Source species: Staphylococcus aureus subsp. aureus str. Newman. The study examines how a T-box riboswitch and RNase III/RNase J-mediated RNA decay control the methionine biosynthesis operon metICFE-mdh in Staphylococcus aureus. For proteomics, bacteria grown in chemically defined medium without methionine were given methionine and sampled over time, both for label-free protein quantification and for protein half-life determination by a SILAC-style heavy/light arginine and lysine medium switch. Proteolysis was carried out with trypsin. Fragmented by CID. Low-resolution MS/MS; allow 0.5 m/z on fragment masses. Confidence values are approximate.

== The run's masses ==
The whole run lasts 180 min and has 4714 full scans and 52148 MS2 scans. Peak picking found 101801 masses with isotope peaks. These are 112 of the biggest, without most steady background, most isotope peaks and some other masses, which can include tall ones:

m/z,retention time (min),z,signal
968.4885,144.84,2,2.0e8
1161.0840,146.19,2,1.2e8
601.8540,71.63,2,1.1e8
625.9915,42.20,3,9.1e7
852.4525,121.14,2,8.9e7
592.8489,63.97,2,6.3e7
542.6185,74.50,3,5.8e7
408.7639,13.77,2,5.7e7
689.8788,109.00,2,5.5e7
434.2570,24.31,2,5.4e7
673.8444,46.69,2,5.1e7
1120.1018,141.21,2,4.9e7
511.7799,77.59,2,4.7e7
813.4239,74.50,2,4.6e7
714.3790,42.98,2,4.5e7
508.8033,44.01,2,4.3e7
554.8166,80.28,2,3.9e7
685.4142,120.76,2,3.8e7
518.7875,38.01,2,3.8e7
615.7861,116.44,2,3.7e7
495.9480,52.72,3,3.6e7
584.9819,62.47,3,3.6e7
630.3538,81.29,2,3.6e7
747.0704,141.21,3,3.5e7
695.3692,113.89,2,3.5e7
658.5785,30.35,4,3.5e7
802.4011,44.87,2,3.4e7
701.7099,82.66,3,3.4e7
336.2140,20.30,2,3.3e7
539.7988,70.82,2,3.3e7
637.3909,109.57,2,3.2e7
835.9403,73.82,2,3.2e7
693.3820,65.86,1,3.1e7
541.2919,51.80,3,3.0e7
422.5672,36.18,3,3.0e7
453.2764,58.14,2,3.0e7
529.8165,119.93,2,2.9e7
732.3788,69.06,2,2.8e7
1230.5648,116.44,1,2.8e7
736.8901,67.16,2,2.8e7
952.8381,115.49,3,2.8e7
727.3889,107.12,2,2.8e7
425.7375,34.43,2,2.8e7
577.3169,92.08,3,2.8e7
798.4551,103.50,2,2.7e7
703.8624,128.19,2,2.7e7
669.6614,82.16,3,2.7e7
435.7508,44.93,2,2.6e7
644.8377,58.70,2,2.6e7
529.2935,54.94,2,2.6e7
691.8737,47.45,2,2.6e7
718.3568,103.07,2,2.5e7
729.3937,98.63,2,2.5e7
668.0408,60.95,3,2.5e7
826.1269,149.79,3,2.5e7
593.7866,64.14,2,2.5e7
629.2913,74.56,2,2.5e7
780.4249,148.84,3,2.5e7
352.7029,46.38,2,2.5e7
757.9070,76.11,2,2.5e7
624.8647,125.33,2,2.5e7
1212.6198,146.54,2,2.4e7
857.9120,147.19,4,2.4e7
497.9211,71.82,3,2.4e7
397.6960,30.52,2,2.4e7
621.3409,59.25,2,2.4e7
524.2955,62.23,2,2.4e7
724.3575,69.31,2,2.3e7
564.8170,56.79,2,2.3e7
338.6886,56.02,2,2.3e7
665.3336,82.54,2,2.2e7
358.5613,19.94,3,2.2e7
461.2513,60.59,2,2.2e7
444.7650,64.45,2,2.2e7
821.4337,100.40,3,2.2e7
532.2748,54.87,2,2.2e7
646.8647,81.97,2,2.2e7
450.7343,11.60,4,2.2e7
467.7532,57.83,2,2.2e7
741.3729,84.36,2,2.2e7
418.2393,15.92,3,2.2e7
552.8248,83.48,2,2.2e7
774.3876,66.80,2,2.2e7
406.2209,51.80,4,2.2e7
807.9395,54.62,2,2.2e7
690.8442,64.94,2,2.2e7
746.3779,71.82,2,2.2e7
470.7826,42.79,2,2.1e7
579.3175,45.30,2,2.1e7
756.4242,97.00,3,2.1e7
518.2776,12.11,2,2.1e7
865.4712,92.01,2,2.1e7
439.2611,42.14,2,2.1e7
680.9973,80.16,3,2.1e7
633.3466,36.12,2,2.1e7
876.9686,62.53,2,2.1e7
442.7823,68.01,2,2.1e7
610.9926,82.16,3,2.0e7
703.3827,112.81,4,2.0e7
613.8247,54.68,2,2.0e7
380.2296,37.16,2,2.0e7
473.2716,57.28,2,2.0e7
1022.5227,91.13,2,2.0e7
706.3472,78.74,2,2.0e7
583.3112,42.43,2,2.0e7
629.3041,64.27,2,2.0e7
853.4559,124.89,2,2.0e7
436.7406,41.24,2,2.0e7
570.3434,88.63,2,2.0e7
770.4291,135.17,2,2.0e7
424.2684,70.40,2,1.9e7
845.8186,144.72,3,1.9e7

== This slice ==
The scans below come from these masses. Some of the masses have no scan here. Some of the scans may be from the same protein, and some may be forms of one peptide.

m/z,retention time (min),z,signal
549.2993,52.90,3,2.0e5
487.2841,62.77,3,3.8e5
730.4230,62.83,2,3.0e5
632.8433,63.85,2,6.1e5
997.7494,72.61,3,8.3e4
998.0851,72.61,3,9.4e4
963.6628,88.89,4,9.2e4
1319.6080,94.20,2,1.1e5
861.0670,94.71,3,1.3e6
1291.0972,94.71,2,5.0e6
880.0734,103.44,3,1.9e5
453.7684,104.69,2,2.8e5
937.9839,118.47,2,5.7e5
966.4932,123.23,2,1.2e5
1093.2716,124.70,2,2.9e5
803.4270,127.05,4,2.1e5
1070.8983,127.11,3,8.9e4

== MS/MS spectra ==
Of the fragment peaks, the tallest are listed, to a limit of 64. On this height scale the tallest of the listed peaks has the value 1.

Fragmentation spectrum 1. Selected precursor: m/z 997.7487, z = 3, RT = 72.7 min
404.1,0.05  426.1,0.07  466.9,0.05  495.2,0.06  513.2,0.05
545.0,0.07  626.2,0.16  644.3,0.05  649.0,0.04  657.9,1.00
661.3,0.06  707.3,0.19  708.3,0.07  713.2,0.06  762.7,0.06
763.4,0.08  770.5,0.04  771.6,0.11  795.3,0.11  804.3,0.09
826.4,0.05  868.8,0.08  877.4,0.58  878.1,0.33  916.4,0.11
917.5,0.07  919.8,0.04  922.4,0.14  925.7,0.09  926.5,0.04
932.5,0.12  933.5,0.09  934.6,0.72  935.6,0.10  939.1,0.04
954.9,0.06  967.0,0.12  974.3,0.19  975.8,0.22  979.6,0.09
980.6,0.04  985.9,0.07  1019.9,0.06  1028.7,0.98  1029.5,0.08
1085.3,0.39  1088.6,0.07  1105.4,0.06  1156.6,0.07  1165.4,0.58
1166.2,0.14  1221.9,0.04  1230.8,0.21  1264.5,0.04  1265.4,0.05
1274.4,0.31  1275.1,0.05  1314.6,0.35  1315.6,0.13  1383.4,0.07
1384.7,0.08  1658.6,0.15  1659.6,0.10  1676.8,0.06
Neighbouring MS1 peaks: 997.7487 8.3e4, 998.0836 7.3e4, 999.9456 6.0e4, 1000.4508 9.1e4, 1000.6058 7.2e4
Potential peptides: {"EPGC[Carbamidomethyl]SMC[Carbamidomethyl]LGMNPDQVPEGVHC[Carbamidomethyl]ASTSNR isolated at M+1": 0.90, "EPGC[Carbamidomethyl]SMC[Carbamidomethyl]LGMN[Deamidated]PDQVPEGVHC[Carbamidomethyl]ASTSNR": 0.05}
Deamidation and a 13C precursor both add about 1 Da.
Matched peaks, taking the likeliest candidate:
ion	m/z
y7	795.3
y8	932.5
y8^2	466.9
y10	1088.6
y10^2	545.0
y12	1314.6
y12^2	657.9
y13^2	707.3
y14^2	771.6
y16^2	877.4
y17^2	934.6
y19^2	1028.7
y20^2	1085.3
y21^2	1165.4
y22^2	1230.8
y23^2	1274.4
y25^3	922.4
b15	1676.8
y17-18^2	925.7
b4-18	426.1
b5-18	513.2
b6-18	644.3
b7-18	804.3
b9-18	974.3
b10-18	1105.4
b15-18	1658.6
y25-18^3 or y25-17^3	916.4
y8 13C	933.5
y12 13C	1315.6
b15-18 13C	1659.6

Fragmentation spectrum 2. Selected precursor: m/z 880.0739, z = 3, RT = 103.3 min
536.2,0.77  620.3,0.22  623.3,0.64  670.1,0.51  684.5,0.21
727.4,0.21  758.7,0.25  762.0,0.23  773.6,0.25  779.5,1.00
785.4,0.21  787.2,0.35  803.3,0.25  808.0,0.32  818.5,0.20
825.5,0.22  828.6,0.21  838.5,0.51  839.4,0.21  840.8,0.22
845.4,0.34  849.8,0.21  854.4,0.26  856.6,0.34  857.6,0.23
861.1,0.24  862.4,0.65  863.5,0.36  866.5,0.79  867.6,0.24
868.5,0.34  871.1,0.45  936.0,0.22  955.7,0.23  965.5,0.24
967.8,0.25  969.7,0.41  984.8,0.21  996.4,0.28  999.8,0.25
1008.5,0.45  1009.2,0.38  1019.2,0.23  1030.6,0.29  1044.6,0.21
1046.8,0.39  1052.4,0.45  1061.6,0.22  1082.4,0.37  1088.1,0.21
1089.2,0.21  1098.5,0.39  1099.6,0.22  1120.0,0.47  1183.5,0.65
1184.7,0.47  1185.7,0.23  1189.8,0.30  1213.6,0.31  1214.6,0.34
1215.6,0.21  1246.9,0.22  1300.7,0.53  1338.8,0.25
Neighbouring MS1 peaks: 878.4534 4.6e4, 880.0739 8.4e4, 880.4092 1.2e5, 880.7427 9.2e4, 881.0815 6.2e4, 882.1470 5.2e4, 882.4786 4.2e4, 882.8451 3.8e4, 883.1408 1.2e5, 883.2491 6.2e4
Potential peptides: {"[Carbamidomethyl]-VVEVNEELEDSPEFVNESPYEK": 0.35}
Matched peaks:
ion	m/z
y4	536.2
y5	623.3
y7	866.5
y8	965.5
y11	1338.8
y11^2	670.1
b6	727.4
b7	856.6
b8	969.7
b9	1098.5
b10	1213.6
b11	1300.7
b17^2	1008.5
b18^2	1052.4
b21^2	1246.9
b14-18^2 or a7	828.6
b7 13C	857.6
y7 13C	867.6
b9 13C	1099.6

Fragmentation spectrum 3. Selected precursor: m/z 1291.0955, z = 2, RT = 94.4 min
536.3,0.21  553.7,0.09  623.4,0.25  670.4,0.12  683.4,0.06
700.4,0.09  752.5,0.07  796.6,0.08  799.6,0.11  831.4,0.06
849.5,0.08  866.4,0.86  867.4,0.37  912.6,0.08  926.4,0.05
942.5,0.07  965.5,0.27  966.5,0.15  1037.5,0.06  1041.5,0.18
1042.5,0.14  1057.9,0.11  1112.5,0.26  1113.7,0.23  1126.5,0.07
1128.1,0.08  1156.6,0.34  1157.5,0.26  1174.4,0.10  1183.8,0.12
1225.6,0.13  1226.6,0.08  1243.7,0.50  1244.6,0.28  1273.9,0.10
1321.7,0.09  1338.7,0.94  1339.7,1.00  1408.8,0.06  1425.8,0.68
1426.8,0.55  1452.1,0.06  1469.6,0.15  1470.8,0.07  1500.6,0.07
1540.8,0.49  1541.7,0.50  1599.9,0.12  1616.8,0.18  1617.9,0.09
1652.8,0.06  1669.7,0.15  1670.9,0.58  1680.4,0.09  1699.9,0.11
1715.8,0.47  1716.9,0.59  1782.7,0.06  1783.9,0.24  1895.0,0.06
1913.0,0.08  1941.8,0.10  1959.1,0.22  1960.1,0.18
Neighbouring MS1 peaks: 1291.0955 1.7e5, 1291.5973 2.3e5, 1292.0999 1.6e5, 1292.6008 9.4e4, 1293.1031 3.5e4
Potential peptides: {"VVEVNEELEDSPEFVNESPYEK": 0.99}
Matched peaks:
ion	m/z
y4	536.3
y5	623.4
y6	752.5
y7	866.4
y8	965.5
y9	1112.5
y11	1338.7
y12	1425.8
y13	1540.8
y14	1669.7
y15	1782.7
b6	670.4
b7	799.6
b8	912.6
b9	1041.5
b10	1156.6
b11	1243.7
b13	1469.6
b14	1616.8
b15	1715.8
b17	1959.1
y7-17	849.5
y11-17	1321.7
y12-17	1408.8
y14-17	1652.8
b11-18	1225.6
y7 13C	867.4
y8 13C	966.5
b9 13C	1042.5
y9 13C	1113.7
b10 13C	1157.5
b11 13C	1244.6
y12 13C	1426.8
b13 13C	1470.8
y13 13C	1541.7
b14 13C	1617.9
b15 13C	1716.9
b17 13C	1960.1

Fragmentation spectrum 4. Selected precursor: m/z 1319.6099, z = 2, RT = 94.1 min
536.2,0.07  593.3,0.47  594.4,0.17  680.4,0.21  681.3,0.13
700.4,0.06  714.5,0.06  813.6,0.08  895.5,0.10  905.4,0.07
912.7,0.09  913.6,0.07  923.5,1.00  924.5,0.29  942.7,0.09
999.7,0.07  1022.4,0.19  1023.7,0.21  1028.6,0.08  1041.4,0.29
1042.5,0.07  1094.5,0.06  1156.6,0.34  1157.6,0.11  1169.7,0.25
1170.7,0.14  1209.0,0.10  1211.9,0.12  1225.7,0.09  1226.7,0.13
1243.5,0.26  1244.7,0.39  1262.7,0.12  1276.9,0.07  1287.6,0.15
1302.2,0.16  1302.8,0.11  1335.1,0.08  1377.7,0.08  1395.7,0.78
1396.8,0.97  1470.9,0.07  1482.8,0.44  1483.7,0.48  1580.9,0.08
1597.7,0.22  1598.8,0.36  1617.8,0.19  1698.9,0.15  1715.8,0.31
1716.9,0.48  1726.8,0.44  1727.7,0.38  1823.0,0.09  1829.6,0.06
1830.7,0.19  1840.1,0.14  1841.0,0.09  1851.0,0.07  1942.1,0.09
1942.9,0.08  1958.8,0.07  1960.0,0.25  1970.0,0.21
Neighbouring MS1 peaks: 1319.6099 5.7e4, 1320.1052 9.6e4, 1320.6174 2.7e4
Compared with scan 3, this peptide measures about 57.03 Da heavier. The peaks in common include that scan's b8, b9, b10, b11, b15 and b17. Moved by the same mass: that scan's y4 to 593.3, y5 to 680.4, y7 to 923.5, y8 to 1022.4, y9 to 1169.7.
Potential peptides: {"VVEVNEELEDSPEFVNESPYE[Carbamidomethyl]K": 0.55, "VVEVNEELEDSPEFVNESPYEK[Carbamidomethyl]": 0.15}
The doubt is over which residue is modified.
Matched peaks, taking the likeliest candidate:
ion	m/z
y4	593.3
y5	680.4
y7	923.5
y8	1022.4
y9	1169.7
y11	1395.7
y12	1482.8
y13	1597.7
y14	1726.8
y15	1840.1
b8	912.7
b9	1041.4
b10	1156.6
b11	1243.5
b15	1715.8
b17	1958.8
y7-18	905.4
y11-18	1377.7
b8-17	895.5
b9-18	1023.7
b11-18	1225.7
b14-18	1598.8
b15-17	1698.9
y4 13C	594.4
y7 13C	924.5
b9 13C	1042.5
b10 13C	1157.6
y9 13C	1170.7
y12 13C	1483.7
y14 13C	1727.7
y15 13C	1841.0

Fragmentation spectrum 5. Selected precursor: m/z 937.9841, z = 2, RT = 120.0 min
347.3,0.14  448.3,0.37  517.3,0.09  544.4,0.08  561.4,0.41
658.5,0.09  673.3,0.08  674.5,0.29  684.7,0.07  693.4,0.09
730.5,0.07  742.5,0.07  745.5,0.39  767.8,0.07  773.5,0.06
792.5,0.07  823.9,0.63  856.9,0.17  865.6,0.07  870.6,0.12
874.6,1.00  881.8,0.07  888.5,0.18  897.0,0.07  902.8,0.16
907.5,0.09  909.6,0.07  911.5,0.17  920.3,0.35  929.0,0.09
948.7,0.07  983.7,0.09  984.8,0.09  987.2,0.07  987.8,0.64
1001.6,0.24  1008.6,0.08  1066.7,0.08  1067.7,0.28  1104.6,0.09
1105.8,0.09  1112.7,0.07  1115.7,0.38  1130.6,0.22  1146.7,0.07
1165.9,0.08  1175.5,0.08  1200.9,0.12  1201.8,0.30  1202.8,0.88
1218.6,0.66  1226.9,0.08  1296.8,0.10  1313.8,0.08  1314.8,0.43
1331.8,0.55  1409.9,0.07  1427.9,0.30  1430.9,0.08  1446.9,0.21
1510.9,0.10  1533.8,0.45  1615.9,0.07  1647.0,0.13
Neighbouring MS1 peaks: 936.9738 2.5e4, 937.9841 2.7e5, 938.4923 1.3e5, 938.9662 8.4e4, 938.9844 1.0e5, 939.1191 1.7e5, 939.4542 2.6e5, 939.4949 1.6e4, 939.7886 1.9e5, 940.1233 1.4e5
Potential peptides: {"VEISDESQIEALLTAEK": 0.50, "VEISDESQLEALLTAEK": 0.50}
Mass alone cannot separate the I and L versions.
Matched peaks, taking the likeliest candidate:
ion	m/z
y3	347.3
y4	448.3
y5	561.4
y6	674.5
y7	745.5
y8	874.6
y9	987.8
y10	1115.7
y11	1202.8
y12	1331.8
y13	1446.9
y14	1533.8
y14^2	767.8
y15	1647.0
y15^2	823.9
b6	673.3
b8	888.5
b9	1001.6
b10	1130.6
b11	1201.8
b12	1314.8
b13	1427.9
y12-18	1313.8
b7-18	742.5
b8-18	870.6
b9-18	983.7
b10-18	1112.7
b12-18	1296.8
b13-18	1409.9
b14-18	1510.9
p-18^2	929.0

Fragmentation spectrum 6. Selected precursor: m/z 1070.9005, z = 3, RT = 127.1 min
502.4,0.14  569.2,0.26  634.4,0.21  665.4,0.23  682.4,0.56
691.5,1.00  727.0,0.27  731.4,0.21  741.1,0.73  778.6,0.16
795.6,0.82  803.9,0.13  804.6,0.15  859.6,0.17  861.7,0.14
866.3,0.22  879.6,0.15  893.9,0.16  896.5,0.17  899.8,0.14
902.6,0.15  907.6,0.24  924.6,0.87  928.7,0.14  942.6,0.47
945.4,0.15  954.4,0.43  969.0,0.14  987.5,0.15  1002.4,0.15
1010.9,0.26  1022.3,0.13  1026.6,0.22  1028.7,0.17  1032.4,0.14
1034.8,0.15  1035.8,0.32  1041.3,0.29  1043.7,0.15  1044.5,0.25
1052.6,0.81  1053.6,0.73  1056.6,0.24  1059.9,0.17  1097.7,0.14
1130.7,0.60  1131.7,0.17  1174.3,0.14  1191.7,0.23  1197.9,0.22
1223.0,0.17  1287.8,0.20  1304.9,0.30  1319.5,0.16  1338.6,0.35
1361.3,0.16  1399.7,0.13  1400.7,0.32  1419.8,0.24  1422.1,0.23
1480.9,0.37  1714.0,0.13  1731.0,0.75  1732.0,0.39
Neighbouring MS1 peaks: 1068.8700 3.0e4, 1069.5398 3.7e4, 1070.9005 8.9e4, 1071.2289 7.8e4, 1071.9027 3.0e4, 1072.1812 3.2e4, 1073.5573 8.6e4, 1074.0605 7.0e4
Potential peptides: {"RPDLTFATLDHNVPTIDIFNIKDEIANK": 0.90}
Matched peaks:
ion	m/z
y9	1044.5
y10	1191.7
y11	1304.9
y12	1419.8
y15	1731.0
y15^2	866.3
y18^2	1041.3
y25^2	1422.1
b8	902.6
b10	1130.7
b11^2	634.4
b12^2	691.5
b13	1480.9
b13^2	741.1
b16^2	896.5
b17^2	954.4
b18^2	1010.9
b21^2	1197.9
b23^2	1319.5
y9-18	1026.6
y11-17	1287.8
y15-17	1714.0
b10 13C	1131.7
y15 13C	1732.0

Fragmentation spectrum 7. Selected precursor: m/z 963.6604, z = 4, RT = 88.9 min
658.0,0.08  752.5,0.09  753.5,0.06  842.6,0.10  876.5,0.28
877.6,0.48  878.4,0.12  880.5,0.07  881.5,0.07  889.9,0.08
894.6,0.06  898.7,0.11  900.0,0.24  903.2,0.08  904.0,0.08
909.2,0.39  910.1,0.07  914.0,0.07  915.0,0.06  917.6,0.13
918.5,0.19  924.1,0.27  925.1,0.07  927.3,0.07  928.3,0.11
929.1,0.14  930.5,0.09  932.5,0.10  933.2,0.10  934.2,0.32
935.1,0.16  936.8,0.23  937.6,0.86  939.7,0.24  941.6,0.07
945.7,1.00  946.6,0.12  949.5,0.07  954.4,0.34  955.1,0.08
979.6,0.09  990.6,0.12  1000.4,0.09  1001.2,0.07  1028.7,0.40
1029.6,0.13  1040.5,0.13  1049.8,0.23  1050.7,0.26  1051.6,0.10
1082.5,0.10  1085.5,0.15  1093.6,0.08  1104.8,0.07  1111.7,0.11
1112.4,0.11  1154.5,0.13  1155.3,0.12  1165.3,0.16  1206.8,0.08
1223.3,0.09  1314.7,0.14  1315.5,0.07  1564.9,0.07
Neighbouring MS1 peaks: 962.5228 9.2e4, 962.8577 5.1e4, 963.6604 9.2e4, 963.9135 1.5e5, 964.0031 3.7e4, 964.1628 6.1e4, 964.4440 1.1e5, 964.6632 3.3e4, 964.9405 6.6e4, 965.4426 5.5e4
Potential peptides: {"NAGFEWREPGC[Carbamidomethyl]SMC[Carbamidomethyl]LGMN[Deamidated]PDQVPEGVHC[Carbamidomethyl]ASTSNR": 0.50, "NAGFEWREPGC[Carbamidomethyl]SMC[Carbamidomethyl]LGMNPDQVPEGVHC[Carbamidomethyl]ASTSNR isolated at M+1": 0.10, "NAGFEWREPGC[Carbamidomethyl]SMC[Carbamidomethyl]LGMNPDQVPEGVHC[Carbamidomethyl]ASTSN[Deamidated]R": 0.10, "NAGFEWREPGC[Carbamidomethyl]SMC[Carbamidomethyl]LGMNPDQ[Deamidated]VPEGVHC[Carbamidomethyl]ASTSNR": 0.10}
Deamidation and a 13C precursor both add about 1 Da.
Matched peaks, taking the likeliest candidate:
ion	m/z
y8	932.5
y12	1314.7
y12^2	658.0
y16^2	877.6
y18^2	1000.4
y19^2	1028.7
y20^2	1085.5
b8	990.6
b15^2	898.7
b18^2 or y28^3	1049.8
y12 13C	1315.5

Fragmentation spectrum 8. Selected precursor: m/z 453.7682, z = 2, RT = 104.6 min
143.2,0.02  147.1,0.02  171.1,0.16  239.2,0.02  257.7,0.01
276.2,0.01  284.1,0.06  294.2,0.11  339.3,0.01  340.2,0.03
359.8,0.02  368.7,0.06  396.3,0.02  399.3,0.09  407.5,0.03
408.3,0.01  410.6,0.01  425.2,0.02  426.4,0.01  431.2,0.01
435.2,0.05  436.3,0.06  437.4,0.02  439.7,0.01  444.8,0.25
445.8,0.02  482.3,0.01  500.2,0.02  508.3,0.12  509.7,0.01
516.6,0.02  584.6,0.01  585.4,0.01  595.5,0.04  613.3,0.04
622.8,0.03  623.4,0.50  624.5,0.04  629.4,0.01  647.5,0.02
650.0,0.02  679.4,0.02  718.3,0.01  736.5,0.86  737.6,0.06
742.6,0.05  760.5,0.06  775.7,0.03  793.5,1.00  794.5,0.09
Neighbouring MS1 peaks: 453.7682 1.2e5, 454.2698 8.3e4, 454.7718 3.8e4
Potential peptides: {"LGLDTIFK": 0.99}
Matched peaks:
ion	m/z
y1	147.1
y2	294.2
y3	407.5
y4	508.3
y5	623.4
y6	736.5
y6^2	368.7
y7	793.5
b2	171.1
b3	284.1
b4	399.3
b6	613.3
b7	760.5
y7-18	775.7
b6-18	595.5
b7-18	742.6
a2	143.2
p-18^2	444.8
y5 13C	624.5
y6 13C	737.6
y7 13C	794.5

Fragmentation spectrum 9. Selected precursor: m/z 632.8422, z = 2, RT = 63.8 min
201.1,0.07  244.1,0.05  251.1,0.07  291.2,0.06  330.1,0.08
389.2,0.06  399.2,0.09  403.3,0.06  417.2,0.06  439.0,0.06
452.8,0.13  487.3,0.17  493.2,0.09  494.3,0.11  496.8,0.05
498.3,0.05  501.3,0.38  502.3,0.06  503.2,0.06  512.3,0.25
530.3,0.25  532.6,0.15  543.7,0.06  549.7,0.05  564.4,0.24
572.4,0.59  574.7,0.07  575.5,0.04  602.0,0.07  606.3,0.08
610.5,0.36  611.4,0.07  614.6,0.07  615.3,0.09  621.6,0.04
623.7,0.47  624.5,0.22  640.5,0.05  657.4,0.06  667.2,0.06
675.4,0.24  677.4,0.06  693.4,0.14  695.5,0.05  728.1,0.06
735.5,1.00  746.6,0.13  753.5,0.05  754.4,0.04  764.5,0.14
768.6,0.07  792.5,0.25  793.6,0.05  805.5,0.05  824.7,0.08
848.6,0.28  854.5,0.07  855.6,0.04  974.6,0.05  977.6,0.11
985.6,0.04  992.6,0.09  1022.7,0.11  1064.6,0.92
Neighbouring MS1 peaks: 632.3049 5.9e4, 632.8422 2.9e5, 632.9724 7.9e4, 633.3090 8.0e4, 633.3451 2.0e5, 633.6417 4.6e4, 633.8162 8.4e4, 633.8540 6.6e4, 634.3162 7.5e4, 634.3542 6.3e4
Potential peptides: {"TVSELYAPISGK": 0.99}
Matched peaks:
ion	m/z
y3	291.2
y5	501.3
y6	572.4
y7	735.5
y8	848.6
y9	977.6
y10	1064.6
b2	201.1
b4	417.2
b5	530.3
b6	693.4
b7	764.5
b9	974.6
b4-18	399.2
b5-18	512.3
b6-18	675.4
a4	389.2
p-18^2	623.7

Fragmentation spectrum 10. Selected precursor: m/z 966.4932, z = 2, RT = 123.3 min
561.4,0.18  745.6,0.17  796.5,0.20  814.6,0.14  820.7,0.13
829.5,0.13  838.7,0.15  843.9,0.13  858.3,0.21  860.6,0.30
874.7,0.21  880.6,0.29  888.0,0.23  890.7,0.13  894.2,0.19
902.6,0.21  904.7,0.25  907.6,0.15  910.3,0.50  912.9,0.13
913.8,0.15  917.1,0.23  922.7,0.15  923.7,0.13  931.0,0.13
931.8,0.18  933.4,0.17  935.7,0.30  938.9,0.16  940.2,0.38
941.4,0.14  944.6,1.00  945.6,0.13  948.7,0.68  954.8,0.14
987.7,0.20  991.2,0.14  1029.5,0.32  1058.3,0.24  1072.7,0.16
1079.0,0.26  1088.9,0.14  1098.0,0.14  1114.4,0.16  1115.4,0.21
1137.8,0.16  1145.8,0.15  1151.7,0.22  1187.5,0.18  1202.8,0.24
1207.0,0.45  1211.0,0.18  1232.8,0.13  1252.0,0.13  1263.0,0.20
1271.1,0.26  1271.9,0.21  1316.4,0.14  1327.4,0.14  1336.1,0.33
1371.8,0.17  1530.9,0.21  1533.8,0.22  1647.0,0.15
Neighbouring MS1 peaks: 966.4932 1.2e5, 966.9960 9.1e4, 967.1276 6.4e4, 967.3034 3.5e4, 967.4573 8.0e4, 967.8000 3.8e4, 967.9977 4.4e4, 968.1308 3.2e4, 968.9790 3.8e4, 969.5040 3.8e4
Potential peptides: {"[Carbamidomethyl]-VEISDESQIEALLTAEK": 0.35, "[Carbamidomethyl]-VEISDESQLEALLTAEK": 0.35}
Mass alone cannot separate the I and L versions.
Matched peaks, taking the likeliest candidate:
ion	m/z
y5	561.4
y7	745.6
y8	874.7
y9	987.7
y11	1202.8
y14	1533.8
y15	1647.0
b10	1187.5
b12	1371.8

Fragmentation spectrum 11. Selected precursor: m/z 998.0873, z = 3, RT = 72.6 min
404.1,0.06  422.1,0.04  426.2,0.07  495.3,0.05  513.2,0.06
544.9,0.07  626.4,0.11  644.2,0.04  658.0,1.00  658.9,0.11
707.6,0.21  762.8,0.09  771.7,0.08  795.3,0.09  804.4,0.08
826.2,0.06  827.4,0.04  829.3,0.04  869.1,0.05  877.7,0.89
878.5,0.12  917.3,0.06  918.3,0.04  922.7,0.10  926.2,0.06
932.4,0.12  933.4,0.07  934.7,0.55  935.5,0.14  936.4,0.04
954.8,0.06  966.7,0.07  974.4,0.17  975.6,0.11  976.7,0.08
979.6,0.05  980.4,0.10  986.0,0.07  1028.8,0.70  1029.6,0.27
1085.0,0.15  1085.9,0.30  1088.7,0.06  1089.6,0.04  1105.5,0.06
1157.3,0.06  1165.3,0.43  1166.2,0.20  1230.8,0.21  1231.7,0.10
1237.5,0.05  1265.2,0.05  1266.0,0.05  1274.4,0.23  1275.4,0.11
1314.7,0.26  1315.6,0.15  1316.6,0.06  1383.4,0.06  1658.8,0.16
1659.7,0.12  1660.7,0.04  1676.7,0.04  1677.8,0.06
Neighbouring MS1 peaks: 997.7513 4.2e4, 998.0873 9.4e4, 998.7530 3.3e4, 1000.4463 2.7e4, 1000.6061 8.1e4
Potential peptides: {"EPGC[Carbamidomethyl]SMC[Carbamidomethyl]LGMNPDQVPEGVHC[Carbamidomethyl]ASTSNR isolated at M+2": 0.95}
Matched peaks:
ion	m/z
y7	795.3
y8	932.4
y10	1088.7
y10^2	544.9
y12	1314.7
y12^2	658.0
y13^2	707.6
y14^2	771.7
y16^2	877.7
y17^2	934.7
y19^2	1028.8
y20^2	1085.0
y21^2	1165.3
y22^2	1230.8
y23^2	1274.4
b11	1237.5
b15	1676.7
b18^2	980.4
y23-18^2	1265.2
b4-18	426.2
b5-18	513.2
b6-18	644.2
b7-18	804.4
b8-18	917.3
b9-18	974.4
b10-18	1105.5
b15-18	1658.8
y14-18^2 or y14-17^2	762.8
y8 13C	933.4
b9-18 13C	975.6
y10 13C	1089.6
y12 13C	1315.6
b15-18 13C	1659.7

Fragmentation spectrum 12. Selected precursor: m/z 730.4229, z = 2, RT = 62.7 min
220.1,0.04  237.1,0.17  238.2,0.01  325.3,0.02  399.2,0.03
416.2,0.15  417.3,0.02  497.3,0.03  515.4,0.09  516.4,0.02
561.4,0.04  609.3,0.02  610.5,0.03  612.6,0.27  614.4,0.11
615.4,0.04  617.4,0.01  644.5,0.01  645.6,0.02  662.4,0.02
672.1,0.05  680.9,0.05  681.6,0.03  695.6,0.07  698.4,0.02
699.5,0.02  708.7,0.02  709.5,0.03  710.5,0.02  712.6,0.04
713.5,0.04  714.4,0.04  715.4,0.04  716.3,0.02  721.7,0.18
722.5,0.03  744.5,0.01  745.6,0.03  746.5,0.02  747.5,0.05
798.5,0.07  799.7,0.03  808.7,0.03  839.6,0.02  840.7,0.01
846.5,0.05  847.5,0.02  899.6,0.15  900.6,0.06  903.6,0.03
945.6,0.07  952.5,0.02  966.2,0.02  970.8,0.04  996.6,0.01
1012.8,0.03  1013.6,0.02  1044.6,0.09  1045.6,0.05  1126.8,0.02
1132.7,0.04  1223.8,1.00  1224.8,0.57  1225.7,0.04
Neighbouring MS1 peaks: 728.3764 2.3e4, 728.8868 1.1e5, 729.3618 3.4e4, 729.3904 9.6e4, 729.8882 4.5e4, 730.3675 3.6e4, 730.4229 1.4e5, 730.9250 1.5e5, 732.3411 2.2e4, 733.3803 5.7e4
Potential peptides: {"VHPNITAIVVPGSR": 0.99}
Matched peaks:
ion	m/z
y4	416.2
y5	515.4
y6	614.4
y8	798.5
y9	899.6
y10	1012.8
y12	1223.8
y12^2	612.6
y13^2	680.9
b2	237.1
b5	561.4
b6	662.4
b8	846.5
b9	945.6
b10	1044.6
y4-17	399.2
y5-18	497.3
y7-18	709.5
b2-17	220.1
b7-18	715.4
p-18^2	721.7
y4 13C	417.3
y5 13C	516.4
y6 13C	615.4
y8 13C	799.7
b8 13C	847.5
y9 13C	900.6
y10 13C	1013.6
b10 13C	1045.6
y12 13C	1224.8

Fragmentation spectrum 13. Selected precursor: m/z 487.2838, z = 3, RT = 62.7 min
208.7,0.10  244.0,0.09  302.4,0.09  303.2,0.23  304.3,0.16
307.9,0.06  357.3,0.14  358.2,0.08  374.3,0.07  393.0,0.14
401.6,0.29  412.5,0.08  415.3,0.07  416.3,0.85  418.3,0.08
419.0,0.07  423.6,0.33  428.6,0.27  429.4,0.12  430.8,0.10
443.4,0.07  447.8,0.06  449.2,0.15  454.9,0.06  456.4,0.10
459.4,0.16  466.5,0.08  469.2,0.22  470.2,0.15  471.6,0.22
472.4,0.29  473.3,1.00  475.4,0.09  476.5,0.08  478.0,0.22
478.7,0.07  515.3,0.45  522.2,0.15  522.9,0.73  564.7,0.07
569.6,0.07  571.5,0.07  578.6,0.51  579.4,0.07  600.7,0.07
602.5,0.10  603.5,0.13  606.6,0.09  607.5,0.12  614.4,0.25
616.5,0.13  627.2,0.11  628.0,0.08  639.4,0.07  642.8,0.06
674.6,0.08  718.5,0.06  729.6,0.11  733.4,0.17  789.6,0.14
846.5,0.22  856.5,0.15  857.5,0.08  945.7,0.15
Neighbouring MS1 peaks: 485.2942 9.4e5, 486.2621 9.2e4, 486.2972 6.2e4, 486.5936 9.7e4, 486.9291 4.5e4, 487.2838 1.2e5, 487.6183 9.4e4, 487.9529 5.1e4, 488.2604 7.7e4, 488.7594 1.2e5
Same neutral mass as scan 12, in a different charge state and at about the same time. The peaks in common include scan 12's b8, b9, y4, y5 and y6.
Potential peptides: {"VHPNITAIVVPGSR": 0.90}
Matched peaks:
ion	m/z
y4	416.3
y4^2	208.7
y5	515.3
y6	614.4
y6^2	307.9
b7	733.4
b8	846.5
b8^2	423.6
b9	945.7
b9^2	473.3
b10^2	522.9
b11^2	571.5

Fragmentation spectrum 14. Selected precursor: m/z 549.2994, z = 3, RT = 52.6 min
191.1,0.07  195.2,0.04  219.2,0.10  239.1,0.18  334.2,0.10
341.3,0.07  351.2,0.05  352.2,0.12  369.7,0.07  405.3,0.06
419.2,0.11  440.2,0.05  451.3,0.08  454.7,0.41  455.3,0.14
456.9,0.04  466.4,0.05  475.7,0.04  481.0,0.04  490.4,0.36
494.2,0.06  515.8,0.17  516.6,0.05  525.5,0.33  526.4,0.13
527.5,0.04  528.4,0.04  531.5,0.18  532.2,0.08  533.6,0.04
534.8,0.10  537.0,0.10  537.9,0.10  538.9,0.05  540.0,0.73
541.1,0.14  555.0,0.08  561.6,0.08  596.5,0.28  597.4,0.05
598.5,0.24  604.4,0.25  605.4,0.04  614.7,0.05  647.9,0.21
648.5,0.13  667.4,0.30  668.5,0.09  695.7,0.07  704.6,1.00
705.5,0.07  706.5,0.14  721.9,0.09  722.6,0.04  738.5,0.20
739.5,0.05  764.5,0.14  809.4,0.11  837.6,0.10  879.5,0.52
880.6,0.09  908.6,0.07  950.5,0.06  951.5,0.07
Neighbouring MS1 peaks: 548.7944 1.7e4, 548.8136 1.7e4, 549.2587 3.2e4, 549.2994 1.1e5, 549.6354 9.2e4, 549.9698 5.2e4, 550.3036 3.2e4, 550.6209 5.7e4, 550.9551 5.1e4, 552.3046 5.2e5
Potential peptides: {"THLVSPAMAAAAAIHGK": 0.99}
Matched peaks:
ion	m/z
y3	341.3
y5	525.5
y6	596.5
y7	667.4
y8	738.5
y8^2	369.7
y9	809.4
y9^2	405.3
y12^2	555.0
y13^2	598.5
y14^2	647.9
y15^2	704.6
y16^3	515.8
b2	239.1
b3	352.2
b4	451.3
b7	706.5
b8	837.6
b8^2	419.2
b9	908.6
b9^2	454.7
b10^2	490.4
b15^2	721.9
b3-18 or y7^2	334.2
y5 13C	526.4
y6 13C	597.4
y7 13C	668.5
y8 13C	739.5

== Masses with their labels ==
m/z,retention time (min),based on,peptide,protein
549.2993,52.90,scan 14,THLVSPAMAAAAAIHGK,leuC
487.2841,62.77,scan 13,VHPNITAIVVPGSR,leuC
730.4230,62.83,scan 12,VHPNITAIVVPGSR,leuC
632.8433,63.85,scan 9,TVSELYAPISGK,gcvH
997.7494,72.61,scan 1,EPGC[Carbamidomethyl]SMC[Carbamidomethyl]LGMNPDQVPEGVHC[Carbamidomethyl]ASTSNR isolated at M+1,leuC
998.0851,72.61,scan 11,EPGC[Carbamidomethyl]SMC[Carbamidomethyl]LGMNPDQVPEGVHC[Carbamidomethyl]ASTSNR isolated at M+2,leuC
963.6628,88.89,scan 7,NAGFEWREPGC[Carbamidomethyl]SMC[Carbamidomethyl]LGMN[Deamidated]PDQVPEGVHC[Carbamidomethyl]ASTSNR (uncertain),"leuC, if the peptide is right"
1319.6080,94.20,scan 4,VVEVNEELEDSPEFVNESPYE[Carbamidomethyl]K (uncertain),"gcvH, if the peptide is right"
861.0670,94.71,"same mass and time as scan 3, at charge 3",VVEVNEELEDSPEFVNESPYEK,gcvH
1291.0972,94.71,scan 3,VVEVNEELEDSPEFVNESPYEK,gcvH
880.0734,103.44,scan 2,[Carbamidomethyl]-VVEVNEELEDSPEFVNESPYEK (only a guess),"gcvH, if the peptide is right"
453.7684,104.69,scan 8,LGLDTIFK,leuC
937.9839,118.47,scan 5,VEISDESQIEALLTAEK (I or L uncertain),gcvH
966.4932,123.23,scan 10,[Carbamidomethyl]-VEISDESQIEALLTAEK (only a guess),"gcvH, if the peptide is right"
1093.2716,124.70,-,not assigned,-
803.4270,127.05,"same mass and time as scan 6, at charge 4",RPDLTFATLDHNVPTIDIFNIKDEIANK,leuC
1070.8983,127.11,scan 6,RPDLTFATLDHNVPTIDIFNIKDEIANK,leuC

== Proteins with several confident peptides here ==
- Scans 1, 6, 8, 11, 12, 13 and 14: 5 peptides of 3-isopropylmalate dehydratase large subunit (leuC, A6QIQ5). These scans cover residues 53-80, 356-369, 378-385, 393-419 and 431-447 of its 456 residues. Scan 7 may belong here too.
- Scans 3, 5 and 9: 3 peptides of Glycine cleavage system H protein (gcvH, A6QFB6). These scans cover residues 64-97 and 103-119 of its 126 residues. Scans 2, 4 and 10 may belong here too.